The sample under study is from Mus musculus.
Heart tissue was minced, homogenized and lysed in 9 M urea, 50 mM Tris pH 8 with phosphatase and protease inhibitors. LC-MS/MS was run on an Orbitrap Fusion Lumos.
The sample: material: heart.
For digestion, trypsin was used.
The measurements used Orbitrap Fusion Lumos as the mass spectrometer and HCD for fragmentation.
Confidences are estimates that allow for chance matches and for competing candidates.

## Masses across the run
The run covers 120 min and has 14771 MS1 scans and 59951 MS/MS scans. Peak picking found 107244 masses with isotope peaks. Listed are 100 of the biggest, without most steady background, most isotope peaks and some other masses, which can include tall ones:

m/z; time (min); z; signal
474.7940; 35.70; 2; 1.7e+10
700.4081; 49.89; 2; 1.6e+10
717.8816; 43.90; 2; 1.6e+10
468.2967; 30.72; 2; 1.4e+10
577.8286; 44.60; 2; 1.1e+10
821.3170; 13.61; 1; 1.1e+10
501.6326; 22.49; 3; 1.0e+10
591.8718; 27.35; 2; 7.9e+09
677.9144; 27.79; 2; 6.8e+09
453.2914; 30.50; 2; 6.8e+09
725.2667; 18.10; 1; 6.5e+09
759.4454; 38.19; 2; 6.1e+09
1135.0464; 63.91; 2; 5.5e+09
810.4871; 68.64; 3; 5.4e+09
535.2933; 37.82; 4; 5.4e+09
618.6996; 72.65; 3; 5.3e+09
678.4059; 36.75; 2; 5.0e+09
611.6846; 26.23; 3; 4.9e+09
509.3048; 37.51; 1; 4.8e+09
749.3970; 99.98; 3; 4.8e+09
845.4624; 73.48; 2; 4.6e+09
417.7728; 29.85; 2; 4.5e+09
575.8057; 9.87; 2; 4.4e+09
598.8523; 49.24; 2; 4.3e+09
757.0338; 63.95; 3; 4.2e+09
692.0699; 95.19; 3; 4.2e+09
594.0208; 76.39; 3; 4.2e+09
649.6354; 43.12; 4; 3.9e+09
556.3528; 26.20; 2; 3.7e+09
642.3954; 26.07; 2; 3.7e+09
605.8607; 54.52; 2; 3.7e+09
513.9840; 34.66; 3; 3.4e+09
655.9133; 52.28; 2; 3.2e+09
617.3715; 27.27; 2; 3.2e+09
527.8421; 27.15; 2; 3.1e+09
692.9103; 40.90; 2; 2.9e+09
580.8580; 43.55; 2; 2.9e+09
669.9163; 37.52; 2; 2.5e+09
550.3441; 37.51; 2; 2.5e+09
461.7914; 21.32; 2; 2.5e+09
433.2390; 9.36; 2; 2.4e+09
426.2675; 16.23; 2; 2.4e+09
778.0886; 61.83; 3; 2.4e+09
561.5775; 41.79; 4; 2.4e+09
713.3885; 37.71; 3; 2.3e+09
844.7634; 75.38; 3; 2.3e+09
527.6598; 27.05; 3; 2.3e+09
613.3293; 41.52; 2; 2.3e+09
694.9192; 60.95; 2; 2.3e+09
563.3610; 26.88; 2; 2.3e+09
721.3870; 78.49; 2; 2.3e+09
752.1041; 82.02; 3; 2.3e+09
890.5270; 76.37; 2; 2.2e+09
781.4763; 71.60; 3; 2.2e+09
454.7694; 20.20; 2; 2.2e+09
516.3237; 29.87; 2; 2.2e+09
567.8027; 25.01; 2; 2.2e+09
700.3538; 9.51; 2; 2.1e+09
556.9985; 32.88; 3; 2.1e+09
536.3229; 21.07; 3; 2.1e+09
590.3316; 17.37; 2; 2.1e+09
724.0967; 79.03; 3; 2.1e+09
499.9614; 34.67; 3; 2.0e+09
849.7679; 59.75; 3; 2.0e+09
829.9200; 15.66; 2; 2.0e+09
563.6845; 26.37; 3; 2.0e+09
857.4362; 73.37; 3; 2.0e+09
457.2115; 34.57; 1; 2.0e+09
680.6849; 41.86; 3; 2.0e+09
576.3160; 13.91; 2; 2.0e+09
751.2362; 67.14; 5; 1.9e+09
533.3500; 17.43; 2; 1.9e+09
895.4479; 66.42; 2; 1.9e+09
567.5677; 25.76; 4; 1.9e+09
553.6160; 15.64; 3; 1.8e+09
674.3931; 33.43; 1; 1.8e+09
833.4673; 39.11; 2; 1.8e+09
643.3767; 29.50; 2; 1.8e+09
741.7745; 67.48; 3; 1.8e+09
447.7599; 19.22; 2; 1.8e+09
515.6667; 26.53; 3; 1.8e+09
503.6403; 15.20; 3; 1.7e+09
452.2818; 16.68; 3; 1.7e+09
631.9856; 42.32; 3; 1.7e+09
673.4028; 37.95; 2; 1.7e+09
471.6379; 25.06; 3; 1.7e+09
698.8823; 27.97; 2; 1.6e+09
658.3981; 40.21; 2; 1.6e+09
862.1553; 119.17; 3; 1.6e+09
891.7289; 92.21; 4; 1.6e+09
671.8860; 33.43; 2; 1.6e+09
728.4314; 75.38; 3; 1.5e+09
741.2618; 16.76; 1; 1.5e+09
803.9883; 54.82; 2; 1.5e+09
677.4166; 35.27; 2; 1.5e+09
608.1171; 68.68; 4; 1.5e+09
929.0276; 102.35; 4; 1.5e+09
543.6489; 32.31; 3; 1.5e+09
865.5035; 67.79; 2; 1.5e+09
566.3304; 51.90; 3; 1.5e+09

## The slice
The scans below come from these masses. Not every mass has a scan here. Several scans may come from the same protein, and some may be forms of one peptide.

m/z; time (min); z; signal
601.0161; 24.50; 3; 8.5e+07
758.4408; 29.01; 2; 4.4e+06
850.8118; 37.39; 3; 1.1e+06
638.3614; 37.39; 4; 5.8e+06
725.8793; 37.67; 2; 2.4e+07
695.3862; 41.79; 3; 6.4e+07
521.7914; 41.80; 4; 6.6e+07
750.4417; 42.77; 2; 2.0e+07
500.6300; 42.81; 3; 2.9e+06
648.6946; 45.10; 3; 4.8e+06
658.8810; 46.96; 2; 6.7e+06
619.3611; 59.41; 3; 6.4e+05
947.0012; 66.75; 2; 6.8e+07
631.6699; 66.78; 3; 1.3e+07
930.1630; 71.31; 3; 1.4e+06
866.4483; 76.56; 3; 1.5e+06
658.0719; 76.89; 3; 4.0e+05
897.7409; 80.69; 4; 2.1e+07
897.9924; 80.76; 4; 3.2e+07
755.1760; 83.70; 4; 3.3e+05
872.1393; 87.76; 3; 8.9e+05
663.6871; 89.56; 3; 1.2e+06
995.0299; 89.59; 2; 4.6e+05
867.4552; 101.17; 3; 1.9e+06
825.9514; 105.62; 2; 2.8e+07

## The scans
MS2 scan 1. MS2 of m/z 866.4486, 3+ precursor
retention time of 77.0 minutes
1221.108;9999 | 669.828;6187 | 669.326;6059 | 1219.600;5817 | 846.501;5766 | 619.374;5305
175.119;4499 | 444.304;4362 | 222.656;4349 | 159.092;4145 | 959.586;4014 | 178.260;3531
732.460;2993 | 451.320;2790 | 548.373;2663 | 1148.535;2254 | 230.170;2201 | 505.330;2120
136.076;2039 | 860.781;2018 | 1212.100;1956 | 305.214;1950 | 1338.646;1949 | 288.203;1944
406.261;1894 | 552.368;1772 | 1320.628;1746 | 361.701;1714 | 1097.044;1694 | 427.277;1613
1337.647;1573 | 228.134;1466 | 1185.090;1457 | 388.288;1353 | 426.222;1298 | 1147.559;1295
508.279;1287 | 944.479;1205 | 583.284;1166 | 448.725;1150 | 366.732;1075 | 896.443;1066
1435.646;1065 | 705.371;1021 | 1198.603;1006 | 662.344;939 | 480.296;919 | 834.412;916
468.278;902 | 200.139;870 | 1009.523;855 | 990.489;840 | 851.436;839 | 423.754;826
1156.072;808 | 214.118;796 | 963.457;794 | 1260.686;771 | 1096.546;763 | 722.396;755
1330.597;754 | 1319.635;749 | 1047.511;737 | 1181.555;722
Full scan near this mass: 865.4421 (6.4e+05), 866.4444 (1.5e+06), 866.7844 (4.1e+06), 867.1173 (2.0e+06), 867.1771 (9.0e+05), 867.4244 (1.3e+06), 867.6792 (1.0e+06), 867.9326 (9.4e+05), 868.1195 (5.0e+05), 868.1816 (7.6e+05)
Explained peaks: 669.83 y11^2 iso1; 669.33 y11^2; 846.50 b5; 619.37 b3; 175.12 y1; 444.30 y3; 222.66 y3^2; 159.09 W immonium; 959.59 b6; 732.46 b4; 1148.54 y9-NH3; 505.33 b2; 136.08 Y immonium; 305.21 whole tag; 1338.65 y11 iso1; 288.20 y2; 406.26 b1; 1320.63 y11-NH3; 361.70 y5^2; 1097.04 y18^2 iso1; 427.28 y3-NH3; 1337.65 y11; 228.13 int(NL); 426.22 y6^2; 1147.56 y9-H2O; 583.28 y9^2; 1435.65 y12-NH3; 705.37 y5-NH3; 834.41 y6-NH3; 200.14 int(NL-CO); 851.44 y6; 214.12 int(VN); 963.46 y7-NH3; 1260.69 b8; 1096.55 y18^2; 722.40 y5; 1319.64 y11-H2O
Match: [TMTpro]-TVNLNLWDTAGQEEYDRLR
P(correct): 0.99

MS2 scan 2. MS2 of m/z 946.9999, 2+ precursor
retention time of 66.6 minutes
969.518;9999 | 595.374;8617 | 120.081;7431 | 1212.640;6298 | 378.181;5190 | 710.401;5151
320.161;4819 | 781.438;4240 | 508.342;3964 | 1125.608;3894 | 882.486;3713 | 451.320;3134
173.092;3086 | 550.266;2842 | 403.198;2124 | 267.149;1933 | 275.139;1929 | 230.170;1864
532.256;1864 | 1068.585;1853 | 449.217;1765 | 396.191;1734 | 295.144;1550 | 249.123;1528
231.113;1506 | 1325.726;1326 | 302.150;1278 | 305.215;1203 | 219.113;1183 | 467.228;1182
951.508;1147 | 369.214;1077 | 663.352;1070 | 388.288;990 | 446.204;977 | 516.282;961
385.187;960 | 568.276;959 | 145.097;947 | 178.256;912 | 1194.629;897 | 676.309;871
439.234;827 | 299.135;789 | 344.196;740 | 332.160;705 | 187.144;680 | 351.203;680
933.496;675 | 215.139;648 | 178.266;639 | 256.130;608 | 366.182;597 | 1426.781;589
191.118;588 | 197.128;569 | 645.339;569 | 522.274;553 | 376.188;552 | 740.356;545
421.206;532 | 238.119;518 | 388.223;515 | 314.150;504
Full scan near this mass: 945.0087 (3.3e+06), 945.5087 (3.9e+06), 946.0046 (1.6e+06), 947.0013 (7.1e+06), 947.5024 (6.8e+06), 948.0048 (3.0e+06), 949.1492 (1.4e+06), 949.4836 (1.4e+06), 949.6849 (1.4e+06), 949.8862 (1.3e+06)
Explained peaks: 969.52 y7; 595.37 y3; 120.08 F immonium; 1212.64 y10; 378.18 int(FFT-H2O); 710.40 y4; 320.16 b3; 781.44 y5; 508.34 y2; 1125.61 y9; 882.49 y6; 451.32 y1; 173.09 b2; 550.27 b5-H2O; 267.15 int(FF-CO); 1068.59 y8; 449.22 b4-H2O; 396.19 int(FFT); 295.14 int(FF); 249.12 int(FT); 231.11 int(FT-H2O); 1325.73 y11; 302.15 b3-H2O; 305.22 whole tag; 219.11 int(AF); 467.23 b4; 951.51 y7-H2O; 568.28 b5; 145.10 a2; 1194.63 y10-H2O; 439.23 a4; 187.14 int(TI-CO); 215.14 int(TI); 366.18 int(AFF); 1426.78 y12; 191.12 int(AF-CO); 197.13 int(TI-H2O)
Match: TAFFTISGVSTADSGK[TMTpro]
P(correct): 0.99

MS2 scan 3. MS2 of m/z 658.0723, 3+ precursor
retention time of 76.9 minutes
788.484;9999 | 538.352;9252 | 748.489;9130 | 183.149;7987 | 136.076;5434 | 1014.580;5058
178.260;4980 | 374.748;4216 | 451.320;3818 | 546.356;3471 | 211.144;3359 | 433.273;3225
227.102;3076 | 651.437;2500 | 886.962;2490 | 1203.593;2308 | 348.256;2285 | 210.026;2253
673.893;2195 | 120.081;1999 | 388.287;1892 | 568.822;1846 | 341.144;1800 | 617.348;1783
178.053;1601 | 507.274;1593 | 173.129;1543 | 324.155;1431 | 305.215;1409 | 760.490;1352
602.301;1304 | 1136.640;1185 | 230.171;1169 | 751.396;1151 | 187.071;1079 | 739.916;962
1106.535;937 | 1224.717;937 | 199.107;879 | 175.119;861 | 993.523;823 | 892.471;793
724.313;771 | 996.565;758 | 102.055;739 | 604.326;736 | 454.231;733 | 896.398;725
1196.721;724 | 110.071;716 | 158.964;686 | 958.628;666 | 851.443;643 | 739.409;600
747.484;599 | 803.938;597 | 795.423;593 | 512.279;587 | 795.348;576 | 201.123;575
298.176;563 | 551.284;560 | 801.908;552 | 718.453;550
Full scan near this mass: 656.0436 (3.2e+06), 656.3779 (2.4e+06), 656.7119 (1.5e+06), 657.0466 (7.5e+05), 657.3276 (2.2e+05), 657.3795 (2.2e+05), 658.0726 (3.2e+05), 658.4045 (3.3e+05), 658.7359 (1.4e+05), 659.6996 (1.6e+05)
Explained peaks: 788.48 b4; 538.35 y2; 748.49 y4; 183.15 int(PI-CO); 1014.58 b6; 374.75 y4^2; 451.32 y1; 546.36 b2; 211.14 int(PI); 433.27 b1; 227.10 int(EP); 651.44 y3; 173.13 int(LS-CO); 324.16 int(PEP); 305.22 whole tag; 760.49 a4; 1224.72 b8; 199.11 int(EP-CO); 996.57 b6-H2O; 102.06 E immonium; 1196.72 a8; 958.63 y6; 201.12 int(LS); 298.18 int(PLS)
Match: [TMTpro]-QLLEPEPIPLSK[TMTpro]
P(correct): 0.99

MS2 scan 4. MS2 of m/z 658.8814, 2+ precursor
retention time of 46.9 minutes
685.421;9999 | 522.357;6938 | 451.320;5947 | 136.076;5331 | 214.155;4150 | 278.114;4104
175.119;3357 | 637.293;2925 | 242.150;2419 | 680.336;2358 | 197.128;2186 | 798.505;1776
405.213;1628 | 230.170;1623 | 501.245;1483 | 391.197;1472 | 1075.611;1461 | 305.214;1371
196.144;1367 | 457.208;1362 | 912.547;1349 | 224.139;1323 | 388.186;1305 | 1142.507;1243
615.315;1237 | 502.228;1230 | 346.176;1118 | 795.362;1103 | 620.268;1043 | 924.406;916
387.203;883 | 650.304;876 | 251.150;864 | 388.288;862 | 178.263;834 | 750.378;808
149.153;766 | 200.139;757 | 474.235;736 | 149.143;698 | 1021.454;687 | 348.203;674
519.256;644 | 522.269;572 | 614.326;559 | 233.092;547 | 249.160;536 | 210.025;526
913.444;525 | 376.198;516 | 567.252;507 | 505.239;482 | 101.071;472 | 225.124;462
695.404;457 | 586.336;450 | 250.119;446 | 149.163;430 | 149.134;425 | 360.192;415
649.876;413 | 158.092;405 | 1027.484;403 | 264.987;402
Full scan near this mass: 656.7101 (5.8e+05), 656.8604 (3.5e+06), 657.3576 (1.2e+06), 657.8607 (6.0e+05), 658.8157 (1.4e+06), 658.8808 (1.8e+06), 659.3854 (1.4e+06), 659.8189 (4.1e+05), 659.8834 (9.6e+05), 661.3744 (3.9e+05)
Explained peaks: 685.42 y3; 522.36 y2; 451.32 y1; 136.08 Y immonium; 214.16 a2; 278.11 int(YN); 242.15 b2; 798.51 y4; 405.21 b3; 501.25 b4-H2O; 391.20 int(LYN); 1075.61 y6; 305.21 whole tag; 912.55 y5; 224.14 b2-H2O; 388.19 b3-NH3; 615.32 b5-NH3; 502.23 b4-NH3; 387.20 b3-H2O; 519.26 b4; 614.33 b5-H2O; 101.07 a1; 225.12 b2-NH3; 586.34 y7-NH3^2; 250.12 int(YN-CO); 649.88 prec-H2O^2
Match: QLYNIYAK[TMTpro]
P(correct): 0.99

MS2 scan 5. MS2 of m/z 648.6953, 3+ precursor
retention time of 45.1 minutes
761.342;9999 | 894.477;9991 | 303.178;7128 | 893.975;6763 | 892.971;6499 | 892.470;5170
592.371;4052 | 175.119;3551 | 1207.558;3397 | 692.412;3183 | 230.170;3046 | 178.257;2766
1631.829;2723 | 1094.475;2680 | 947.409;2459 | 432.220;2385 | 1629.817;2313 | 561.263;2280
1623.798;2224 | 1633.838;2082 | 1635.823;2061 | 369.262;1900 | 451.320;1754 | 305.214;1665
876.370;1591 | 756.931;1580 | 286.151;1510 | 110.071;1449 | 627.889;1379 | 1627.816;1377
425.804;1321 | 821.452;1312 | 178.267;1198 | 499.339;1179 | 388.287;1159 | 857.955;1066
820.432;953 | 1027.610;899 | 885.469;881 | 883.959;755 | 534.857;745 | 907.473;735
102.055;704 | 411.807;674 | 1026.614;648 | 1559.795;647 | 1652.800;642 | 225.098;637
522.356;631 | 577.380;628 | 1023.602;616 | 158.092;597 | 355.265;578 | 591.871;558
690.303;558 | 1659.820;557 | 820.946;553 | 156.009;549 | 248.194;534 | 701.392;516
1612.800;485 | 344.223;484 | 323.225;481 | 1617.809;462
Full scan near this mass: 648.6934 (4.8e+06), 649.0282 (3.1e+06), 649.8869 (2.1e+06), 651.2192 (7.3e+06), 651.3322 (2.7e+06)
Explained peaks: 761.34 y6; 303.18 y2; 592.37 b5^2; 175.12 y1; 1207.56 y10; 692.41 b7^2; 1094.48 y9; 947.41 y8; 432.22 y3; 561.26 y4; 369.26 b1^2; 305.21 whole tag; 876.37 y7; 756.93 b8^2; 286.15 y2-NH3; 627.89 b6^2; 425.80 b2^2; 821.45 b9^2; 499.34 b3^2; 534.86 b4^2; 102.06 E immonium; 158.09 y1-NH3; 690.30 y5
Match: [TMTpro]-K[TMTpro]LFADAEEEQR
P(correct): 0.99

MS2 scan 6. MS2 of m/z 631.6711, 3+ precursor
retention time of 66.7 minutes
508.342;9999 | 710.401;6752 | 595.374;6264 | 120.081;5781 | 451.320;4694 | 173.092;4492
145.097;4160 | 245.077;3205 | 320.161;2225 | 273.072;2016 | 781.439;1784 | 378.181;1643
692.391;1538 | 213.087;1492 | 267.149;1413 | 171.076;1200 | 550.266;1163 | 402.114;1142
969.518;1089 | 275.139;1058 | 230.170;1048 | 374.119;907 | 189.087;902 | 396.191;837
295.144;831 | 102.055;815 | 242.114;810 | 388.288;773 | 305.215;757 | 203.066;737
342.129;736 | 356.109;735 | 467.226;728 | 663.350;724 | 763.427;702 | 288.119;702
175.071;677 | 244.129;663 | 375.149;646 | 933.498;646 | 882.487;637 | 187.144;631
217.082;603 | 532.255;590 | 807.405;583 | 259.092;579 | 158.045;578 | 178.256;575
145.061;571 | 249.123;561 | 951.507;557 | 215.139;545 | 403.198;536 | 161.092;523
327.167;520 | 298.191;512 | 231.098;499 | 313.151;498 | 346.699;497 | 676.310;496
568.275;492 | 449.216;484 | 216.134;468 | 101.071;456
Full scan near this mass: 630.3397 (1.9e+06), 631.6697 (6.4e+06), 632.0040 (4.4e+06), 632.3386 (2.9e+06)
The same neutral mass as scan 2, at another charge and at about the same time. The peaks in common include scan 2's b5, y1, y2, y3, y4, y5, y6 and y7.
Explained peaks: 508.34 y2; 710.40 y4; 595.37 y3; 120.08 F immonium; 451.32 y1; 173.09 b2; 145.10 a2; 320.16 b3; 781.44 y5; 378.18 int(FFT-H2O); 692.39 y4-H2O; 267.15 int(FF-CO); 171.08 int(ST-H2O); 550.27 b5-H2O; 969.52 y7; 189.09 int(ST); 396.19 int(FFT); 295.14 int(FF); 305.22 whole tag; 203.07 int(DS); 467.23 b4; 663.35 b6-H2O; 763.43 y5-H2O; 288.12 int(TAD); 175.07 int(DS-CO); 244.13 int(SGV); 375.15 int(STAD); 882.49 y6; 187.14 int(TI-CO); 807.41 b8-H2O; 145.06 int(SG); 249.12 int(FT); 951.51 y7-H2O; 215.14 int(TI); 161.09 int(ST-CO); 298.19 y3^2; 346.70 y4-H2O^2; 568.28 b5; 449.22 b4-H2O
Match: TAFFTISGVSTADSGK[TMTpro]
P(correct): 0.99

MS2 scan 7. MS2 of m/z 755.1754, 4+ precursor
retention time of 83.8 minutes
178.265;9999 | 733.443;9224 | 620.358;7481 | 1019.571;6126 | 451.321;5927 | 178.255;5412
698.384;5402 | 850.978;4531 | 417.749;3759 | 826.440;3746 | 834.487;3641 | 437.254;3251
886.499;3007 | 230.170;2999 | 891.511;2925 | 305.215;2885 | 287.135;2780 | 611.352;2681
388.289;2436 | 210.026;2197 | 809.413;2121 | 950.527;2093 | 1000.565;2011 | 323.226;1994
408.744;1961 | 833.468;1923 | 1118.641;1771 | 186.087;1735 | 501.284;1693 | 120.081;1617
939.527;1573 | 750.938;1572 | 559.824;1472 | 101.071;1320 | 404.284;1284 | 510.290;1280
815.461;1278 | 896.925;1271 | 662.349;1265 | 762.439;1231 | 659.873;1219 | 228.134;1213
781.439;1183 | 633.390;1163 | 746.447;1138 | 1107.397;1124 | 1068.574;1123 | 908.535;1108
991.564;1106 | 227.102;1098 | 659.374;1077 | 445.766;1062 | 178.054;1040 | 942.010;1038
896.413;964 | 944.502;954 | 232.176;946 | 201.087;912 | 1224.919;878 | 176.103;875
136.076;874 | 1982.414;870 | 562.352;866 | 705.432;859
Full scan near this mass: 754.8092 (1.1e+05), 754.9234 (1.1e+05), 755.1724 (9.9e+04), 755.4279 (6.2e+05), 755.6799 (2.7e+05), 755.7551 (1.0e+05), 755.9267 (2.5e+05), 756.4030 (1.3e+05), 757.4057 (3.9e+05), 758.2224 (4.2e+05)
Explained peaks: 733.44 b4; 620.36 b3; 1019.57 b7; 451.32 y1; 698.38 y3; 850.98 y9^2; 826.44 y4; 834.49 b5; 886.50 y10^2; 891.51 b6; 305.22 whole tag; 287.14 int(TGQ); 611.35 y2; 809.41 y4-NH3; 950.53 y11^2; 1118.64 b8; 186.09 int(GQ); 939.53 y5; 750.94 y7^2; 101.07 Q immonium; 404.28 b1; 815.46 y8^2; 228.13 int(QV); 633.39 int(AEK[TMTpro]); 1068.57 y6; 942.01 y11-NH3^2; 201.09 int(AE); 562.35 int(EK[TMTpro])
Match: [TMTpro]-VSELTGQVQAAEK[TMTpro]ELQSC[Carbamidomethyl]K[TMTpro]
P(correct): 0.99

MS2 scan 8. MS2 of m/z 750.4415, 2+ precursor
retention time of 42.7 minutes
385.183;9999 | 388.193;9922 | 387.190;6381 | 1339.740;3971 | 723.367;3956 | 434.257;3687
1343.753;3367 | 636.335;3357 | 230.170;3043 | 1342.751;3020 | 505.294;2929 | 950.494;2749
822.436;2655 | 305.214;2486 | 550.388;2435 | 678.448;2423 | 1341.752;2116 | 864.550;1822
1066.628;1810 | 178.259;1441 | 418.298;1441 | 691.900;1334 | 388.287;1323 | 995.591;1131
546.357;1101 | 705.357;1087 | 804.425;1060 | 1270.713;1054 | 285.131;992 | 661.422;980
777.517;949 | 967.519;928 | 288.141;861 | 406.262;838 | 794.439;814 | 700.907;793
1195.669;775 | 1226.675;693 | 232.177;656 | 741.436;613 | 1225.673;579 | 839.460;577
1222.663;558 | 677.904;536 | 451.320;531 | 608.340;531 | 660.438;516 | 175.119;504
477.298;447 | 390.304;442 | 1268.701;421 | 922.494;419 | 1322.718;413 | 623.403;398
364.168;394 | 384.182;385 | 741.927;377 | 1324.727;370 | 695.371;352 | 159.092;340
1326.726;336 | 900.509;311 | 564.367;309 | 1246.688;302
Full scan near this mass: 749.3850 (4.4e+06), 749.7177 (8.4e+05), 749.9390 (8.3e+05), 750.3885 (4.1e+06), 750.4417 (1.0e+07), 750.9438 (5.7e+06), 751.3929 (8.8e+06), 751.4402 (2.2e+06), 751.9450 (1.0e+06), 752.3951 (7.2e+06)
Explained peaks: 723.37 b4; 434.26 b1; 636.34 b3; 505.29 b2; 950.49 b6; 822.44 b5; 305.21 whole tag; 550.39 y2; 678.45 y3; 864.55 y5; 1066.63 y7; 691.90 b7^2; 995.59 y6; 705.36 b4-H2O; 804.43 b5-H2O; 661.42 y3-NH3; 777.52 y4; 406.26 a1; 794.44 a5; 741.44 prec-H2O^2; 608.34 a3; 660.44 y3-H2O; 477.30 a2; 922.49 a6; 741.93 prec-NH3^2; 695.37 a4
Match: [TMTpro]-EAMSVQK[TMTpro]V
P(correct): 0.99

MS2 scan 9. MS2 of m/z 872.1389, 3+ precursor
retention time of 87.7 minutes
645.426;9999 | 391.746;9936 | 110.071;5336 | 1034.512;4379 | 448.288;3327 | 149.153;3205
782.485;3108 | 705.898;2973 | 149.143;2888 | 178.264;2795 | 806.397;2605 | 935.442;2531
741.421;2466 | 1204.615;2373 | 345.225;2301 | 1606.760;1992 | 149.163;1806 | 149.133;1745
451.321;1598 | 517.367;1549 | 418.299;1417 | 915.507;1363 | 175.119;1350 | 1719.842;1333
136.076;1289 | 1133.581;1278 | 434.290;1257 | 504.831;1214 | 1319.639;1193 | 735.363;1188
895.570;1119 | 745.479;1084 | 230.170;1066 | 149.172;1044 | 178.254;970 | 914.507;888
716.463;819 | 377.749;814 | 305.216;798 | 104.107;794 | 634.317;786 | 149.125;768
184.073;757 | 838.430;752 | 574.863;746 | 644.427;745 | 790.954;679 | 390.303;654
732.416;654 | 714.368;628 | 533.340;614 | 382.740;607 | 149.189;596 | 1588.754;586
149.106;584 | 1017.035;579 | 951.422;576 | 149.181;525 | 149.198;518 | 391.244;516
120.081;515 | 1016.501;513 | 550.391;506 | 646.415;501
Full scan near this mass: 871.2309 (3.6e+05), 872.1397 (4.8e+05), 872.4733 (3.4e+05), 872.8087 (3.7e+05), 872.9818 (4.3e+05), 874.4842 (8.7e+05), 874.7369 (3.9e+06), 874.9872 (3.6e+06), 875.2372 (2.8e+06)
Explained peaks: 645.43 b3; 391.75 b4^2; 110.07 H immonium; 1034.51 y10; 448.29 b5^2; 782.49 b4; 705.90 b10^2; 806.40 y8; 935.44 y9; 741.42 b11^2; 1204.62 y12; 345.23 y3; 1606.76 y16; 517.37 b2; 418.30 b1; 175.12 y1; 1719.84 y17; 1133.58 y11; 504.83 b6^2; 1319.64 y13; 735.36 y7; 895.57 b5; 305.22 whole tag; 634.32 y6; 574.86 b8-H2O^2; 790.95 b12^2; 390.30 a1; 732.42 b11-H2O^2; 533.34 b7^2; 382.74 b4-H2O^2; 1588.75 y16-H2O; 1016.50 y10-H2O
Match: [TMTpro]-LVQHILGTEDAVVEATSSDAVR
P(correct): 0.99

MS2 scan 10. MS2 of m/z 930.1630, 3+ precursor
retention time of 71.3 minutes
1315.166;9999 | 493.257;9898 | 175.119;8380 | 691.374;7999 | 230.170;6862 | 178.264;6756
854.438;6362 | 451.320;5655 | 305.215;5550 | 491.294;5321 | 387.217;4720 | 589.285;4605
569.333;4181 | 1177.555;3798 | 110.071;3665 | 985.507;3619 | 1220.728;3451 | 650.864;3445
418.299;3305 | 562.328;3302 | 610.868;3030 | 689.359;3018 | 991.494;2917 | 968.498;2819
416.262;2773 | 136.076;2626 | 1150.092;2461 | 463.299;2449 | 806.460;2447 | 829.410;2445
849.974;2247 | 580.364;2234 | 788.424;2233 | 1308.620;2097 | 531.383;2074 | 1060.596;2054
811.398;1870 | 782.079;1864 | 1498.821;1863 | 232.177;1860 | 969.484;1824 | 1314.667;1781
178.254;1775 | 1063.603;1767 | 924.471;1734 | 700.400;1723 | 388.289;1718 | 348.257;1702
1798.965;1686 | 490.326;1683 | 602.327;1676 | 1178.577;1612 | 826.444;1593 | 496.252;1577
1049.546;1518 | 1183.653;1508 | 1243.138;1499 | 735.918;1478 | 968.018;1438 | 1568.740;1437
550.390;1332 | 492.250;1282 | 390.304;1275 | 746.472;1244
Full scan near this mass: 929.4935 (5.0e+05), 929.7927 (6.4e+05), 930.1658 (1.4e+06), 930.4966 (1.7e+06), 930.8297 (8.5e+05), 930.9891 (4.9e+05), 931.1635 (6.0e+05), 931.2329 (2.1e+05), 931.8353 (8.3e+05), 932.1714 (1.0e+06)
Explained peaks: 175.12 y1; 691.37 b3; 854.44 b4; 305.22 whole tag; 491.29 b1; 589.29 b7^2; 1177.56 b7; 110.07 H immonium; 1220.73 y8; 562.33 b2; 610.87 y8^2; 689.36 y6; 991.49 b5; 416.26 y3; 136.08 Y immonium; 463.30 a1; 806.46 y11^2; 788.42 y7; 1498.82 y10; 602.33 y5; 826.44 a4; 496.25 b5^2; 1049.55 y15^2; 968.02 y14^2; 1568.74 b10
Match: [TMTpro]-WAEYHADIYDK[TMTpro]VSGELQR
P(correct): 0.90

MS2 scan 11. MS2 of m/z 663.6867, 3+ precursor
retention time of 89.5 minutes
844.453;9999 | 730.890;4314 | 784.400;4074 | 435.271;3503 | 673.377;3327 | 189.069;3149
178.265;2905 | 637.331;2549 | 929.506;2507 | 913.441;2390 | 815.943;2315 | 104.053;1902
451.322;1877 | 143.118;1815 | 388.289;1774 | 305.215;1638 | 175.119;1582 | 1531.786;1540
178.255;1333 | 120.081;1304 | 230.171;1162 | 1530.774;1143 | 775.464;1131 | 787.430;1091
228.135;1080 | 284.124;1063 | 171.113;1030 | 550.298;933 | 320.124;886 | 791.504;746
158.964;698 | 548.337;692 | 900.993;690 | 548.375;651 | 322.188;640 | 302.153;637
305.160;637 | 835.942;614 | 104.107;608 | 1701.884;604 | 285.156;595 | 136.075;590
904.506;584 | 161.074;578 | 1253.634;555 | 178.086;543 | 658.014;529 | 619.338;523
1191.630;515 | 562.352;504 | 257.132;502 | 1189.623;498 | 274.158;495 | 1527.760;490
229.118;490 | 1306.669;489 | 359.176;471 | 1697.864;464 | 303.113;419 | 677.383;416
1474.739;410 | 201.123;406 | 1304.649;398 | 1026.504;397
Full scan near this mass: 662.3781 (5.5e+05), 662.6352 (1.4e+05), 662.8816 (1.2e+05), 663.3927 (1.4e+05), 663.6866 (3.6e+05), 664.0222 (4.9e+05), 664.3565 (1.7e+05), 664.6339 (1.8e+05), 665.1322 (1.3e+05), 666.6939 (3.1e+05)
Explained peaks: 844.45 y12^2; 730.89 y9^2; 784.40 y6; 435.27 y3; 673.38 y8^2; 189.07 b2; 637.33 y5; 929.51 y14^2; 913.44 y7; 815.94 y11^2; 104.05 M immonium; 143.12 int(GI-CO); 305.22 whole tag; 175.12 y1; 120.08 F immonium; 787.43 y10^2; 228.14 int(GIG); 171.11 int(GI); 550.30 y4; 548.34 int(DK[TMTpro]); 900.99 y13^2; 322.19 y2; 302.15 b3; 305.16 y2-NH3; 835.94 y12-NH3^2; 285.16 int(GIGG); 161.07 a2; 658.01 prec-NH3^3; 562.35 int(K[TMTpro]E); 274.16 a3; 229.12 int(LD); 359.18 b4; 677.38 int(DK[TMTpro]E); 201.12 int(LD-CO)
Match: MGIGGLDK[TMTpro]EFSDIFR
P(correct): 0.99

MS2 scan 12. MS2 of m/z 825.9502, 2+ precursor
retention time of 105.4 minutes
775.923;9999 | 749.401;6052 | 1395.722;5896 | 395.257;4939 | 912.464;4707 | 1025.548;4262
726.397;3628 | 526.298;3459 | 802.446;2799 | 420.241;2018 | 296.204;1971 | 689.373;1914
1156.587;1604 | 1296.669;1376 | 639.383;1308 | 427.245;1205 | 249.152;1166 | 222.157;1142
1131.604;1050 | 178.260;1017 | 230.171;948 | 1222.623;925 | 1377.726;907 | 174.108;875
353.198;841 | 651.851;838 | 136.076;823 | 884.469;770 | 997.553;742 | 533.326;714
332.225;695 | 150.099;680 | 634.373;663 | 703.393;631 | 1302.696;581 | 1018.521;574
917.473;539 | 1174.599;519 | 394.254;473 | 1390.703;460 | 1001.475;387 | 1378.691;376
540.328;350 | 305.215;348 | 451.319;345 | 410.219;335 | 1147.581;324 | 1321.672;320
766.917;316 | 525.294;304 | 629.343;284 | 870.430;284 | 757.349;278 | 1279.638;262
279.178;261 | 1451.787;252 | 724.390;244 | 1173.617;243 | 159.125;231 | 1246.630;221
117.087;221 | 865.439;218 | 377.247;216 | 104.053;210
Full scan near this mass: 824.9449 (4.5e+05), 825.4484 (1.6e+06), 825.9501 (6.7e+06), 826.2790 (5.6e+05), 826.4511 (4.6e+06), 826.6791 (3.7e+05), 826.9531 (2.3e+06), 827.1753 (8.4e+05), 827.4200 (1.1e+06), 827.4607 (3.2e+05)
Explained peaks: no assignments
Match: not identified

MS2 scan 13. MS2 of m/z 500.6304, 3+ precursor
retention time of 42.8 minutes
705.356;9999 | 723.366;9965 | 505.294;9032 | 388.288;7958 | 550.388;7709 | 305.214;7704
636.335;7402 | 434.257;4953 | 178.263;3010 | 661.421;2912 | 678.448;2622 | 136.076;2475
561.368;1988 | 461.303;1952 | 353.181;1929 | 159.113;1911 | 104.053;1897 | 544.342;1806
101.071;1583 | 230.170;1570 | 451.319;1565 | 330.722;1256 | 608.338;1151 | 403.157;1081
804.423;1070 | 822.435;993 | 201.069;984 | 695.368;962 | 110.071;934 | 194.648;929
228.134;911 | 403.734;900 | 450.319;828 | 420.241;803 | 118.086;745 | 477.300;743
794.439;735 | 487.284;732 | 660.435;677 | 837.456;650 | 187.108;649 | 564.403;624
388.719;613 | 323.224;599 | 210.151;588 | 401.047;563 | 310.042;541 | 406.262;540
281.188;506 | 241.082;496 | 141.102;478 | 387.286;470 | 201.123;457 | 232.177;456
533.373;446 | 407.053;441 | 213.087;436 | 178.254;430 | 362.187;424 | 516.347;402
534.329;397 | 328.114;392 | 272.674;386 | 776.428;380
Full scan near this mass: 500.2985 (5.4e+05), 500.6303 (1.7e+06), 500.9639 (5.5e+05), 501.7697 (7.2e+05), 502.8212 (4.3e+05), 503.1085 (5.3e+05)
The same neutral mass as scan 8, at another charge and at about the same time. Recurring here: that scan's b1, b2, b3, b4, b5, y2 and y3.
Explained peaks: 705.36 b4-H2O; 723.37 b4; 505.29 b2; 550.39 y2; 305.21 whole tag; 636.34 b3; 434.26 b1; 661.42 y3-NH3; 678.45 y3; 561.37 int(QK[TMTpro]); 159.11 int(SV-CO); 104.05 M immonium; 101.07 Q immonium; 608.34 a3; 804.42 b5-H2O; 822.44 b5; 695.37 a4; 228.13 int(VQ); 118.09 y1; 477.30 a2; 794.44 a5; 487.28 b2-H2O; 660.44 y3-H2O; 187.11 int(SV); 406.26 a1; 533.37 int(QK[TMTpro]-CO)
Match: [TMTpro]-EAMSVQK[TMTpro]V
P(correct): 0.99

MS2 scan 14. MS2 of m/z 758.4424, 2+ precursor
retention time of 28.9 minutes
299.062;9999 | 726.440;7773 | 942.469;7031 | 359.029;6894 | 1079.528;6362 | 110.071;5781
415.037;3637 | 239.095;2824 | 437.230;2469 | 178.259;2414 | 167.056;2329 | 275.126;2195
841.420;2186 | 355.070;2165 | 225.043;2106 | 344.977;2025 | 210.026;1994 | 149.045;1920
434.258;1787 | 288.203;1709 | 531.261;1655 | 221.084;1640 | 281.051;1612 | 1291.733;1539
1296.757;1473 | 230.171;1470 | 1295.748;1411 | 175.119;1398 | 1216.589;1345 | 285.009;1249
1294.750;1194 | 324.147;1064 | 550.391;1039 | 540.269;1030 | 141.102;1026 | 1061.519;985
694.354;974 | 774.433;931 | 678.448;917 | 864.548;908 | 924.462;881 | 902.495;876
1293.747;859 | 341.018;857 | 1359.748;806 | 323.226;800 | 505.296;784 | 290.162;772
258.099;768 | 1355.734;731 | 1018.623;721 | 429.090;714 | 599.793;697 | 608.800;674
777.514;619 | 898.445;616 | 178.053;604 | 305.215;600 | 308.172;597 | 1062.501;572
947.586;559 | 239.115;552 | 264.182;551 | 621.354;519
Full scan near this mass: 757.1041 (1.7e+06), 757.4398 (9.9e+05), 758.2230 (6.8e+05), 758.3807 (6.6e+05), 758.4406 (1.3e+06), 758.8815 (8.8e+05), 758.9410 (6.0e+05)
Relative to scan 13, the neutral mass is about 16.00 Da heavier. Shared peaks include scan 13's b1, b2, y2 and y3.
Explained peaks: 726.44 prec-CH4SO^2; 434.26 b1; 550.39 y2; 774.43 b5-CH4SO; 678.45 y3; 864.55 y5; 902.50 b6-CH4SO; 505.30 b2; 1018.62 y7-CH4SO; 777.51 y4; 305.22 whole tag; 947.59 y6-CH4SO
Match: [TMTpro]-EAM[Oxidation]SVQK[TMTpro]V
P(correct): 0.90

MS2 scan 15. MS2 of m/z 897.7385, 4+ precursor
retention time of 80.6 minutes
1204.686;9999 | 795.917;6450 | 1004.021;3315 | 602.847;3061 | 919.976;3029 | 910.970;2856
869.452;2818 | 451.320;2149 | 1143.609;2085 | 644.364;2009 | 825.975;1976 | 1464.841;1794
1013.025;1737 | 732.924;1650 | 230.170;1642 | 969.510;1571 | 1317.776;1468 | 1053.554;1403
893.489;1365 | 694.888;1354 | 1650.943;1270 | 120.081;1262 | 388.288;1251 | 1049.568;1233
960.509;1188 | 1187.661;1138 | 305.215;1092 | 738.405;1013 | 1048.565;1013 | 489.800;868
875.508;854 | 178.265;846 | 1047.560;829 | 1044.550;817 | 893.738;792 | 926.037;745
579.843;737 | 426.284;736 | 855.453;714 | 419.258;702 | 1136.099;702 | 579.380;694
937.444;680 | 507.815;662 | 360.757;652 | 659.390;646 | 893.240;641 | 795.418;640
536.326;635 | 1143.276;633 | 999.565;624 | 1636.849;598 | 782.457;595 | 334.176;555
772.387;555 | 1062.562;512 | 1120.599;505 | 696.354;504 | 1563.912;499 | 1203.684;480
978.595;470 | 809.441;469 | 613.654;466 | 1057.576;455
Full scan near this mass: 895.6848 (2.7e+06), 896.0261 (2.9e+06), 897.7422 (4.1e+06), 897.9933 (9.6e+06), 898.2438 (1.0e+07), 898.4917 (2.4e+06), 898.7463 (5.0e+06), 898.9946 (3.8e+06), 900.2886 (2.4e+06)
Explained peaks: 1204.69 y7; 795.92 b9^2; 1004.02 b13-H2O^2; 602.85 y7^2; 919.98 b11^2; 910.97 b11-H2O^2; 869.45 b10^2; 451.32 y1; 644.36 b6^2; 825.98 y11^2; 1464.84 y9; 1013.03 b13^2; 732.92 y9^2; 969.51 b12^2; 1317.78 y8; 1053.55 b14-H2O^2; 893.49 prec-NH3^4; 694.89 b7^2; 1650.94 y11; 120.08 F immonium; 960.51 b12-H2O^2; 1187.66 y7-NH3; 305.22 whole tag; 738.41 b8^2; 1048.57 y15-NH3^2; 489.80 y5^2; 875.51 y12^2; 893.74 prec-NH3^4 iso1; 926.04 y13^2; 579.84 b5^2; 426.28 b2^2; 419.26 b1; 1136.10 b15^2; 507.82 b3^2; 360.76 y3^2; 659.39 y8^2; 893.24 prec-H2O^4; 536.33 b4^2; 999.57 y14^2; 782.46 y10^2; 334.18 int(SVF); 1062.56 b14^2; 1563.91 y10; 978.60 y5
Match: [TMTpro]-NK[TMTpro]YGSETSDFTVSVFIPEEELRK[TMTpro]
P(correct): 0.99

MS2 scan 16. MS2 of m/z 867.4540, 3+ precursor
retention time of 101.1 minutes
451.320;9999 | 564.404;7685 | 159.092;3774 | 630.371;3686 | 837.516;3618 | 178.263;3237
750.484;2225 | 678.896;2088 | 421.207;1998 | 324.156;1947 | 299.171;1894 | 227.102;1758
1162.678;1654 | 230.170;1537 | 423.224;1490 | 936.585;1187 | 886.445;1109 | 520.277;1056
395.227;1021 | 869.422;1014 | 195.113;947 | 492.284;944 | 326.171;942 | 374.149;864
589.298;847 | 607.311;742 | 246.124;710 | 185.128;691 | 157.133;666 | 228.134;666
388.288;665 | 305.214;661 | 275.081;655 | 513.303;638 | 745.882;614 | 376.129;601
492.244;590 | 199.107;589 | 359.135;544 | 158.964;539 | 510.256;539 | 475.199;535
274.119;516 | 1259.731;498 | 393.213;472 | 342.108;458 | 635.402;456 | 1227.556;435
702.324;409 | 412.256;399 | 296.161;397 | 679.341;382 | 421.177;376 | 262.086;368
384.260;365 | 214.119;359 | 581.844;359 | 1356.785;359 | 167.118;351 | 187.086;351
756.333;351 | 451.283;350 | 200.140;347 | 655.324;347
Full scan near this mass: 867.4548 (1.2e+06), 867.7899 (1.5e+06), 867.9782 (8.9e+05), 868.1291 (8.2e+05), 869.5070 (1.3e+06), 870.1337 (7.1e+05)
Explained peaks: 451.32 y1; 564.40 y2; 159.09 W immonium; 630.37 y8^2; 837.52 y4; 750.48 y3; 678.90 y9^2; 421.21 int(PPPE); 324.16 int(PPE); 299.17 b3; 227.10 int(PE); 1162.68 y7; 423.22 int(PPEV); 936.59 y5; 886.45 b8; 520.28 int(PPPEV); 395.23 b4-NH3; 869.42 b8-NH3; 195.11 int(PP); 326.17 int(PEV); 374.15 int(C[Carbamidomethyl]NV); 607.31 int(PPPEVS); 246.12 int(SW-CO); 185.13 b2; 157.13 a2; 228.13 int(LN); 305.21 whole tag; 275.08 int(C[Carbamidomethyl]N); 513.30 b5; 376.13 int(TC[Carbamidomethyl]N); 199.11 int(PE-CO); 359.14 int(WGD); 510.26 int(PPEVS); 475.20 int(TC[Carbamidomethyl]NV); 274.12 int(SW); 1259.73 y8; 1227.56 b11-NH3; 412.26 b4; 262.09 int(TC[Carbamidomethyl]); 384.26 a4; 214.12 int(NV); 581.84 y7^2; 1356.79 y9; 167.12 b2-H2O; 200.14 int(LN-CO); 655.32 b6-H2O
Match: ALNLTC[Carbamidomethyl]NVWGDPPPEVSWLK[TMTpro]
P(correct): 0.99

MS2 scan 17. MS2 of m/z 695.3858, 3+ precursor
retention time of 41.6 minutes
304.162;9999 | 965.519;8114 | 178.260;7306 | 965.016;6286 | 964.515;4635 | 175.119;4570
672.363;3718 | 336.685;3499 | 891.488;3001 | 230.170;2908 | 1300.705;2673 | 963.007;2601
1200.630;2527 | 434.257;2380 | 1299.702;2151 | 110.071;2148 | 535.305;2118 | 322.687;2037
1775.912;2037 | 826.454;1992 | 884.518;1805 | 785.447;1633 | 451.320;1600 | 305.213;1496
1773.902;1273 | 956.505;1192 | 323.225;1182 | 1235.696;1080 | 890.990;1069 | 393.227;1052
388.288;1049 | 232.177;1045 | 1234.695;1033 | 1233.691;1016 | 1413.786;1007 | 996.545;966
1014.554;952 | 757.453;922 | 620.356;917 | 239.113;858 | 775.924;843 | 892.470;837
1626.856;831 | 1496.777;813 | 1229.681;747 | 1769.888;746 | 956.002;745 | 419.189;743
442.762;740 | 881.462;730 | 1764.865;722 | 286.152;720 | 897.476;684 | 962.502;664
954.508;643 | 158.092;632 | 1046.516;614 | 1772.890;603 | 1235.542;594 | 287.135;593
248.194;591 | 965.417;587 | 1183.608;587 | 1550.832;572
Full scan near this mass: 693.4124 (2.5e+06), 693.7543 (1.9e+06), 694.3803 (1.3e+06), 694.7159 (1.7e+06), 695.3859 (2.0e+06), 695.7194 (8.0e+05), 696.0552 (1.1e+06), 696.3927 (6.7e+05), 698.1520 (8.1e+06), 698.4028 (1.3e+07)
Explained peaks: 304.16 y2; 175.12 y1; 672.36 b3; 336.69 b3^2; 1300.71 y7 iso1; 1200.63 y6; 434.26 b1; 1299.70 y7; 110.07 H immonium; 535.31 b2; 884.52 b5; 785.45 b4; 305.21 whole tag; 890.99 b9^2; 393.23 b4^2; 996.55 y5-H2O; 1014.55 y5; 757.45 a4; 419.19 y3; 442.76 b5^2; 286.15 y2-H2O; 897.48 int(WYK[TMTpro]D); 158.09 y1-NH3; 287.14 y2-NH3; 1183.61 y6-NH3
Match: [TMTpro]-ETHIVWYK[TMTpro]DER
P(correct): 0.99

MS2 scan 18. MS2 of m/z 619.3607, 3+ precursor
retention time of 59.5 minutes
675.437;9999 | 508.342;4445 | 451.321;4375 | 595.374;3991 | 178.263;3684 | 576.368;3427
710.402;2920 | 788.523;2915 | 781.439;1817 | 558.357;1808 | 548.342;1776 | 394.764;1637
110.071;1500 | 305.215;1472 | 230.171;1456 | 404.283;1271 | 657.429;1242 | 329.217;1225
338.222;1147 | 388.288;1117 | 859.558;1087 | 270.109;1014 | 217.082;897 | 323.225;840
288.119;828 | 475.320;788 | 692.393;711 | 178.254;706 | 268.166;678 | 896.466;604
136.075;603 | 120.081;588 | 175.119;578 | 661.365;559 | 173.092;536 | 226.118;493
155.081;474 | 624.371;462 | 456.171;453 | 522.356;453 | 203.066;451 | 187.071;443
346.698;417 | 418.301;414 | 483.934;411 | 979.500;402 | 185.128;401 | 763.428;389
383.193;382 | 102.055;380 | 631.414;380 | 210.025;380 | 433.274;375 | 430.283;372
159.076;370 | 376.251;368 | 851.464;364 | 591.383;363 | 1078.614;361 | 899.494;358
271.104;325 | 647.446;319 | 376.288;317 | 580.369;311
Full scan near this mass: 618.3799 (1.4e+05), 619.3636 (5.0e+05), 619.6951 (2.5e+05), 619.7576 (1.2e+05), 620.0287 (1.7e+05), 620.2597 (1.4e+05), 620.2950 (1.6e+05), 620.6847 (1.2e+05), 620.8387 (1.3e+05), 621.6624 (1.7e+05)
Explained peaks: 675.44 b4; 508.34 y2; 451.32 y1; 595.37 y3; 576.37 b3; 710.40 y4; 788.52 b5; 781.44 y5; 558.36 b3-H2O; 305.22 whole tag; 404.28 b1; 657.43 b4-H2O; 859.56 b6; 270.11 int(ATD-H2O); 217.08 int(TD); 288.12 int(ATD); 475.32 b2; 692.39 y4-H2O; 896.47 y6; 173.09 int(AT); 155.08 int(AT-H2O); 203.07 int(DS); 187.07 int(DA); 346.70 y4-H2O^2; 979.50 y7-H2O; 185.13 int(LA); 763.43 y5-H2O; 159.08 int(DA-CO); 647.45 a4; 376.29 a1
Match: [TMTpro]-VATVLATDADSGK[TMTpro]
P(correct): 0.99

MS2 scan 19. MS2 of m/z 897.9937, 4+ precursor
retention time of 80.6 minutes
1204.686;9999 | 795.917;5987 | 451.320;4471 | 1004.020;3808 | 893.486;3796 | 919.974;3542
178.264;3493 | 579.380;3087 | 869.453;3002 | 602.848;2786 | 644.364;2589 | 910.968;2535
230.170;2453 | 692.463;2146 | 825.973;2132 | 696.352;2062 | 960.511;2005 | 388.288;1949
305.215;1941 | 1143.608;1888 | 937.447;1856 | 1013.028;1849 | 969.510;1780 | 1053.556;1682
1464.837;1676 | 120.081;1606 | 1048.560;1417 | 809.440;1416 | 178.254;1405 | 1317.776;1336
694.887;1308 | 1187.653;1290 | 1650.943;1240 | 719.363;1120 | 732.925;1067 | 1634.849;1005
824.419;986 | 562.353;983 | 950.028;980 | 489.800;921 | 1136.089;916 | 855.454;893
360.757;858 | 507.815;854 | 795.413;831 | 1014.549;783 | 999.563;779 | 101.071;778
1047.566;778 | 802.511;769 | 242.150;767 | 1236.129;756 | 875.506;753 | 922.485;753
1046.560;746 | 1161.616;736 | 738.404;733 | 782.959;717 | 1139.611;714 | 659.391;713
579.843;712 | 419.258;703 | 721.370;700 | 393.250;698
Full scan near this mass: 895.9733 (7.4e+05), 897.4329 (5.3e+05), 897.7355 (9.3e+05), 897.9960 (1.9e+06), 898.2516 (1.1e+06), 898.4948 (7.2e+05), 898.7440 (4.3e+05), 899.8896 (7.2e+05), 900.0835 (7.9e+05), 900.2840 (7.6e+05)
Explained peaks: 1204.69 y7; 795.92 b9^2; 451.32 y1; 1004.02 b13-H2O^2; 893.49 prec-NH3^4; 919.97 b11^2; 869.45 b10^2; 602.85 y7^2; 644.36 b6^2; 910.97 b11-H2O^2; 825.97 y11^2; 960.51 b12-H2O^2; 305.22 whole tag; 1013.03 b13^2; 969.51 b12^2; 1053.56 b14-H2O^2; 1464.84 y9; 120.08 F immonium; 1048.56 y15-NH3^2; 1317.78 y8; 694.89 b7^2; 1187.65 y7-NH3; 1650.94 y11; 732.93 y9^2; 489.80 y5^2; 1136.09 b15^2; 360.76 y3^2; 507.82 b3^2; 999.56 y14^2; 875.51 y12^2; 738.40 b8^2; 659.39 y8^2; 579.84 b5^2; 419.26 b1
Match: [TMTpro]-NK[TMTpro]YGSETSDFTVSVFIPEEELRK[TMTpro] selected as M+1
P(correct): 0.99

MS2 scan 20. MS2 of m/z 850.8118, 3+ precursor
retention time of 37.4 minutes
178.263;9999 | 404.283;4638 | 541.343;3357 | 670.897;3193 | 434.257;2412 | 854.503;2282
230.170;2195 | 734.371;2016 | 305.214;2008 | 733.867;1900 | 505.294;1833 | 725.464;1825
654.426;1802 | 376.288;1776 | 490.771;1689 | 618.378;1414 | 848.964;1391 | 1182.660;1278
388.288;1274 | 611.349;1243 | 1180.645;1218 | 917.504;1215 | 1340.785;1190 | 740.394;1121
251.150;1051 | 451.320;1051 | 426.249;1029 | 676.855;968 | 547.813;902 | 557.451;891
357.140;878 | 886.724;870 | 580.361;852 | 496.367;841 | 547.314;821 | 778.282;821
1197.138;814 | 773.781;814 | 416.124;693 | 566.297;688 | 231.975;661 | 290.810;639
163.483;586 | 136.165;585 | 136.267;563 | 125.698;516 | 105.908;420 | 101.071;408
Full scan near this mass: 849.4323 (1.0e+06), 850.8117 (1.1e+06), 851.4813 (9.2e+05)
Explained peaks: 404.28 b1; 541.34 b2; 670.90 y6^2; 854.50 b5; 305.21 whole tag; 725.46 b4; 654.43 b3; 376.29 a1; 848.96 y10^2; 611.35 y2; 1340.79 y6; 740.39 y3; 451.32 y1; 357.14 int(PSGD)
Match: [TMTpro]-VHLAEPSGDPAK[TMTpro]EC[Carbamidomethyl]K[TMTpro]
P(correct): 0.99

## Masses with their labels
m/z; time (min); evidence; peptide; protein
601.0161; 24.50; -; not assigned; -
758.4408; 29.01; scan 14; [TMTpro]-EAM[Oxidation]SVQK[TMTpro]V; Me3
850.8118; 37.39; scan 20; [TMTpro]-VHLAEPSGDPAK[TMTpro]EC[Carbamidomethyl]K[TMTpro]; Phpt1
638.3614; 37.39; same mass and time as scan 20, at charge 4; [TMTpro]-VHLAEPSGDPAK[TMTpro]EC[Carbamidomethyl]K[TMTpro]; Phpt1
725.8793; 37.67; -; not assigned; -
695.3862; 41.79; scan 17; [TMTpro]-ETHIVWYK[TMTpro]DER; Myom1
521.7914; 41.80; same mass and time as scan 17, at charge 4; [TMTpro]-ETHIVWYK[TMTpro]DER; Myom1
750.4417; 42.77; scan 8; [TMTpro]-EAMSVQK[TMTpro]V; Me3
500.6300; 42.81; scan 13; [TMTpro]-EAMSVQK[TMTpro]V; Me3
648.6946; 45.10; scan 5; [TMTpro]-K[TMTpro]LFADAEEEQR; Nsf
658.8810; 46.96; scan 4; QLYNIYAK[TMTpro]; Clpp
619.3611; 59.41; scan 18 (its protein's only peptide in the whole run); [TMTpro]-VATVLATDADSGK[TMTpro]; Pcdh7 (rests on one peptide)
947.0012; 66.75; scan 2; TAFFTISGVSTADSGK[TMTpro]; Myom1
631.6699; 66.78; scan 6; TAFFTISGVSTADSGK[TMTpro]; Myom1
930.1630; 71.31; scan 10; [TMTpro]-WAEYHADIYDK[TMTpro]VSGELQR; Phpt1
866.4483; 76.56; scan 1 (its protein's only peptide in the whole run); [TMTpro]-TVNLNLWDTAGQEEYDRLR; Rhog (rests on one peptide)
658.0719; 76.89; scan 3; [TMTpro]-QLLEPEPIPLSK[TMTpro]; Osbpl6
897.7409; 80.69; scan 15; [TMTpro]-NK[TMTpro]YGSETSDFTVSVFIPEEELRK[TMTpro]; Myom1
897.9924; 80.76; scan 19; [TMTpro]-NK[TMTpro]YGSETSDFTVSVFIPEEELRK[TMTpro] selected as M+1; Myom1
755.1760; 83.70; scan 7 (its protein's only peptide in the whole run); [TMTpro]-VSELTGQVQAAEK[TMTpro]ELQSC[Carbamidomethyl]K[TMTpro]; Golga4 (rests on one peptide)
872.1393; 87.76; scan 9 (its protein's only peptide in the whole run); [TMTpro]-LVQHILGTEDAVVEATSSDAVR; Aagab (rests on one peptide)
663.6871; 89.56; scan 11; MGIGGLDK[TMTpro]EFSDIFR; Nsf
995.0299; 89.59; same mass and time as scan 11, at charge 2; MGIGGLDK[TMTpro]EFSDIFR; Nsf
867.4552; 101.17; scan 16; ALNLTC[Carbamidomethyl]NVWGDPPPEVSWLK[TMTpro]; Myom1
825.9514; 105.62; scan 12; not assigned; -

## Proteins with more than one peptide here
- Scans 2, 6, 15, 16, 17 and 19: 4 peptides of Myomesin-1 (Myom1, Q62234). These scans cover residues 1368-1378, 1571-1590, 1610-1625 and 1632-1654 of its 1667 residues.
- Scans 5 and 11: 2 peptides of Vesicle-fusing ATPase (Nsf, P46460). These scans cover residues 218-232 and 304-314 of its 744 residues.
- Scans 10 and 20: 2 peptides of 14 kDa phosphohistidine phosphatase (Phpt1, Q9DAK9). These scans cover residues 26-40 and 48-65 of its 124 residues.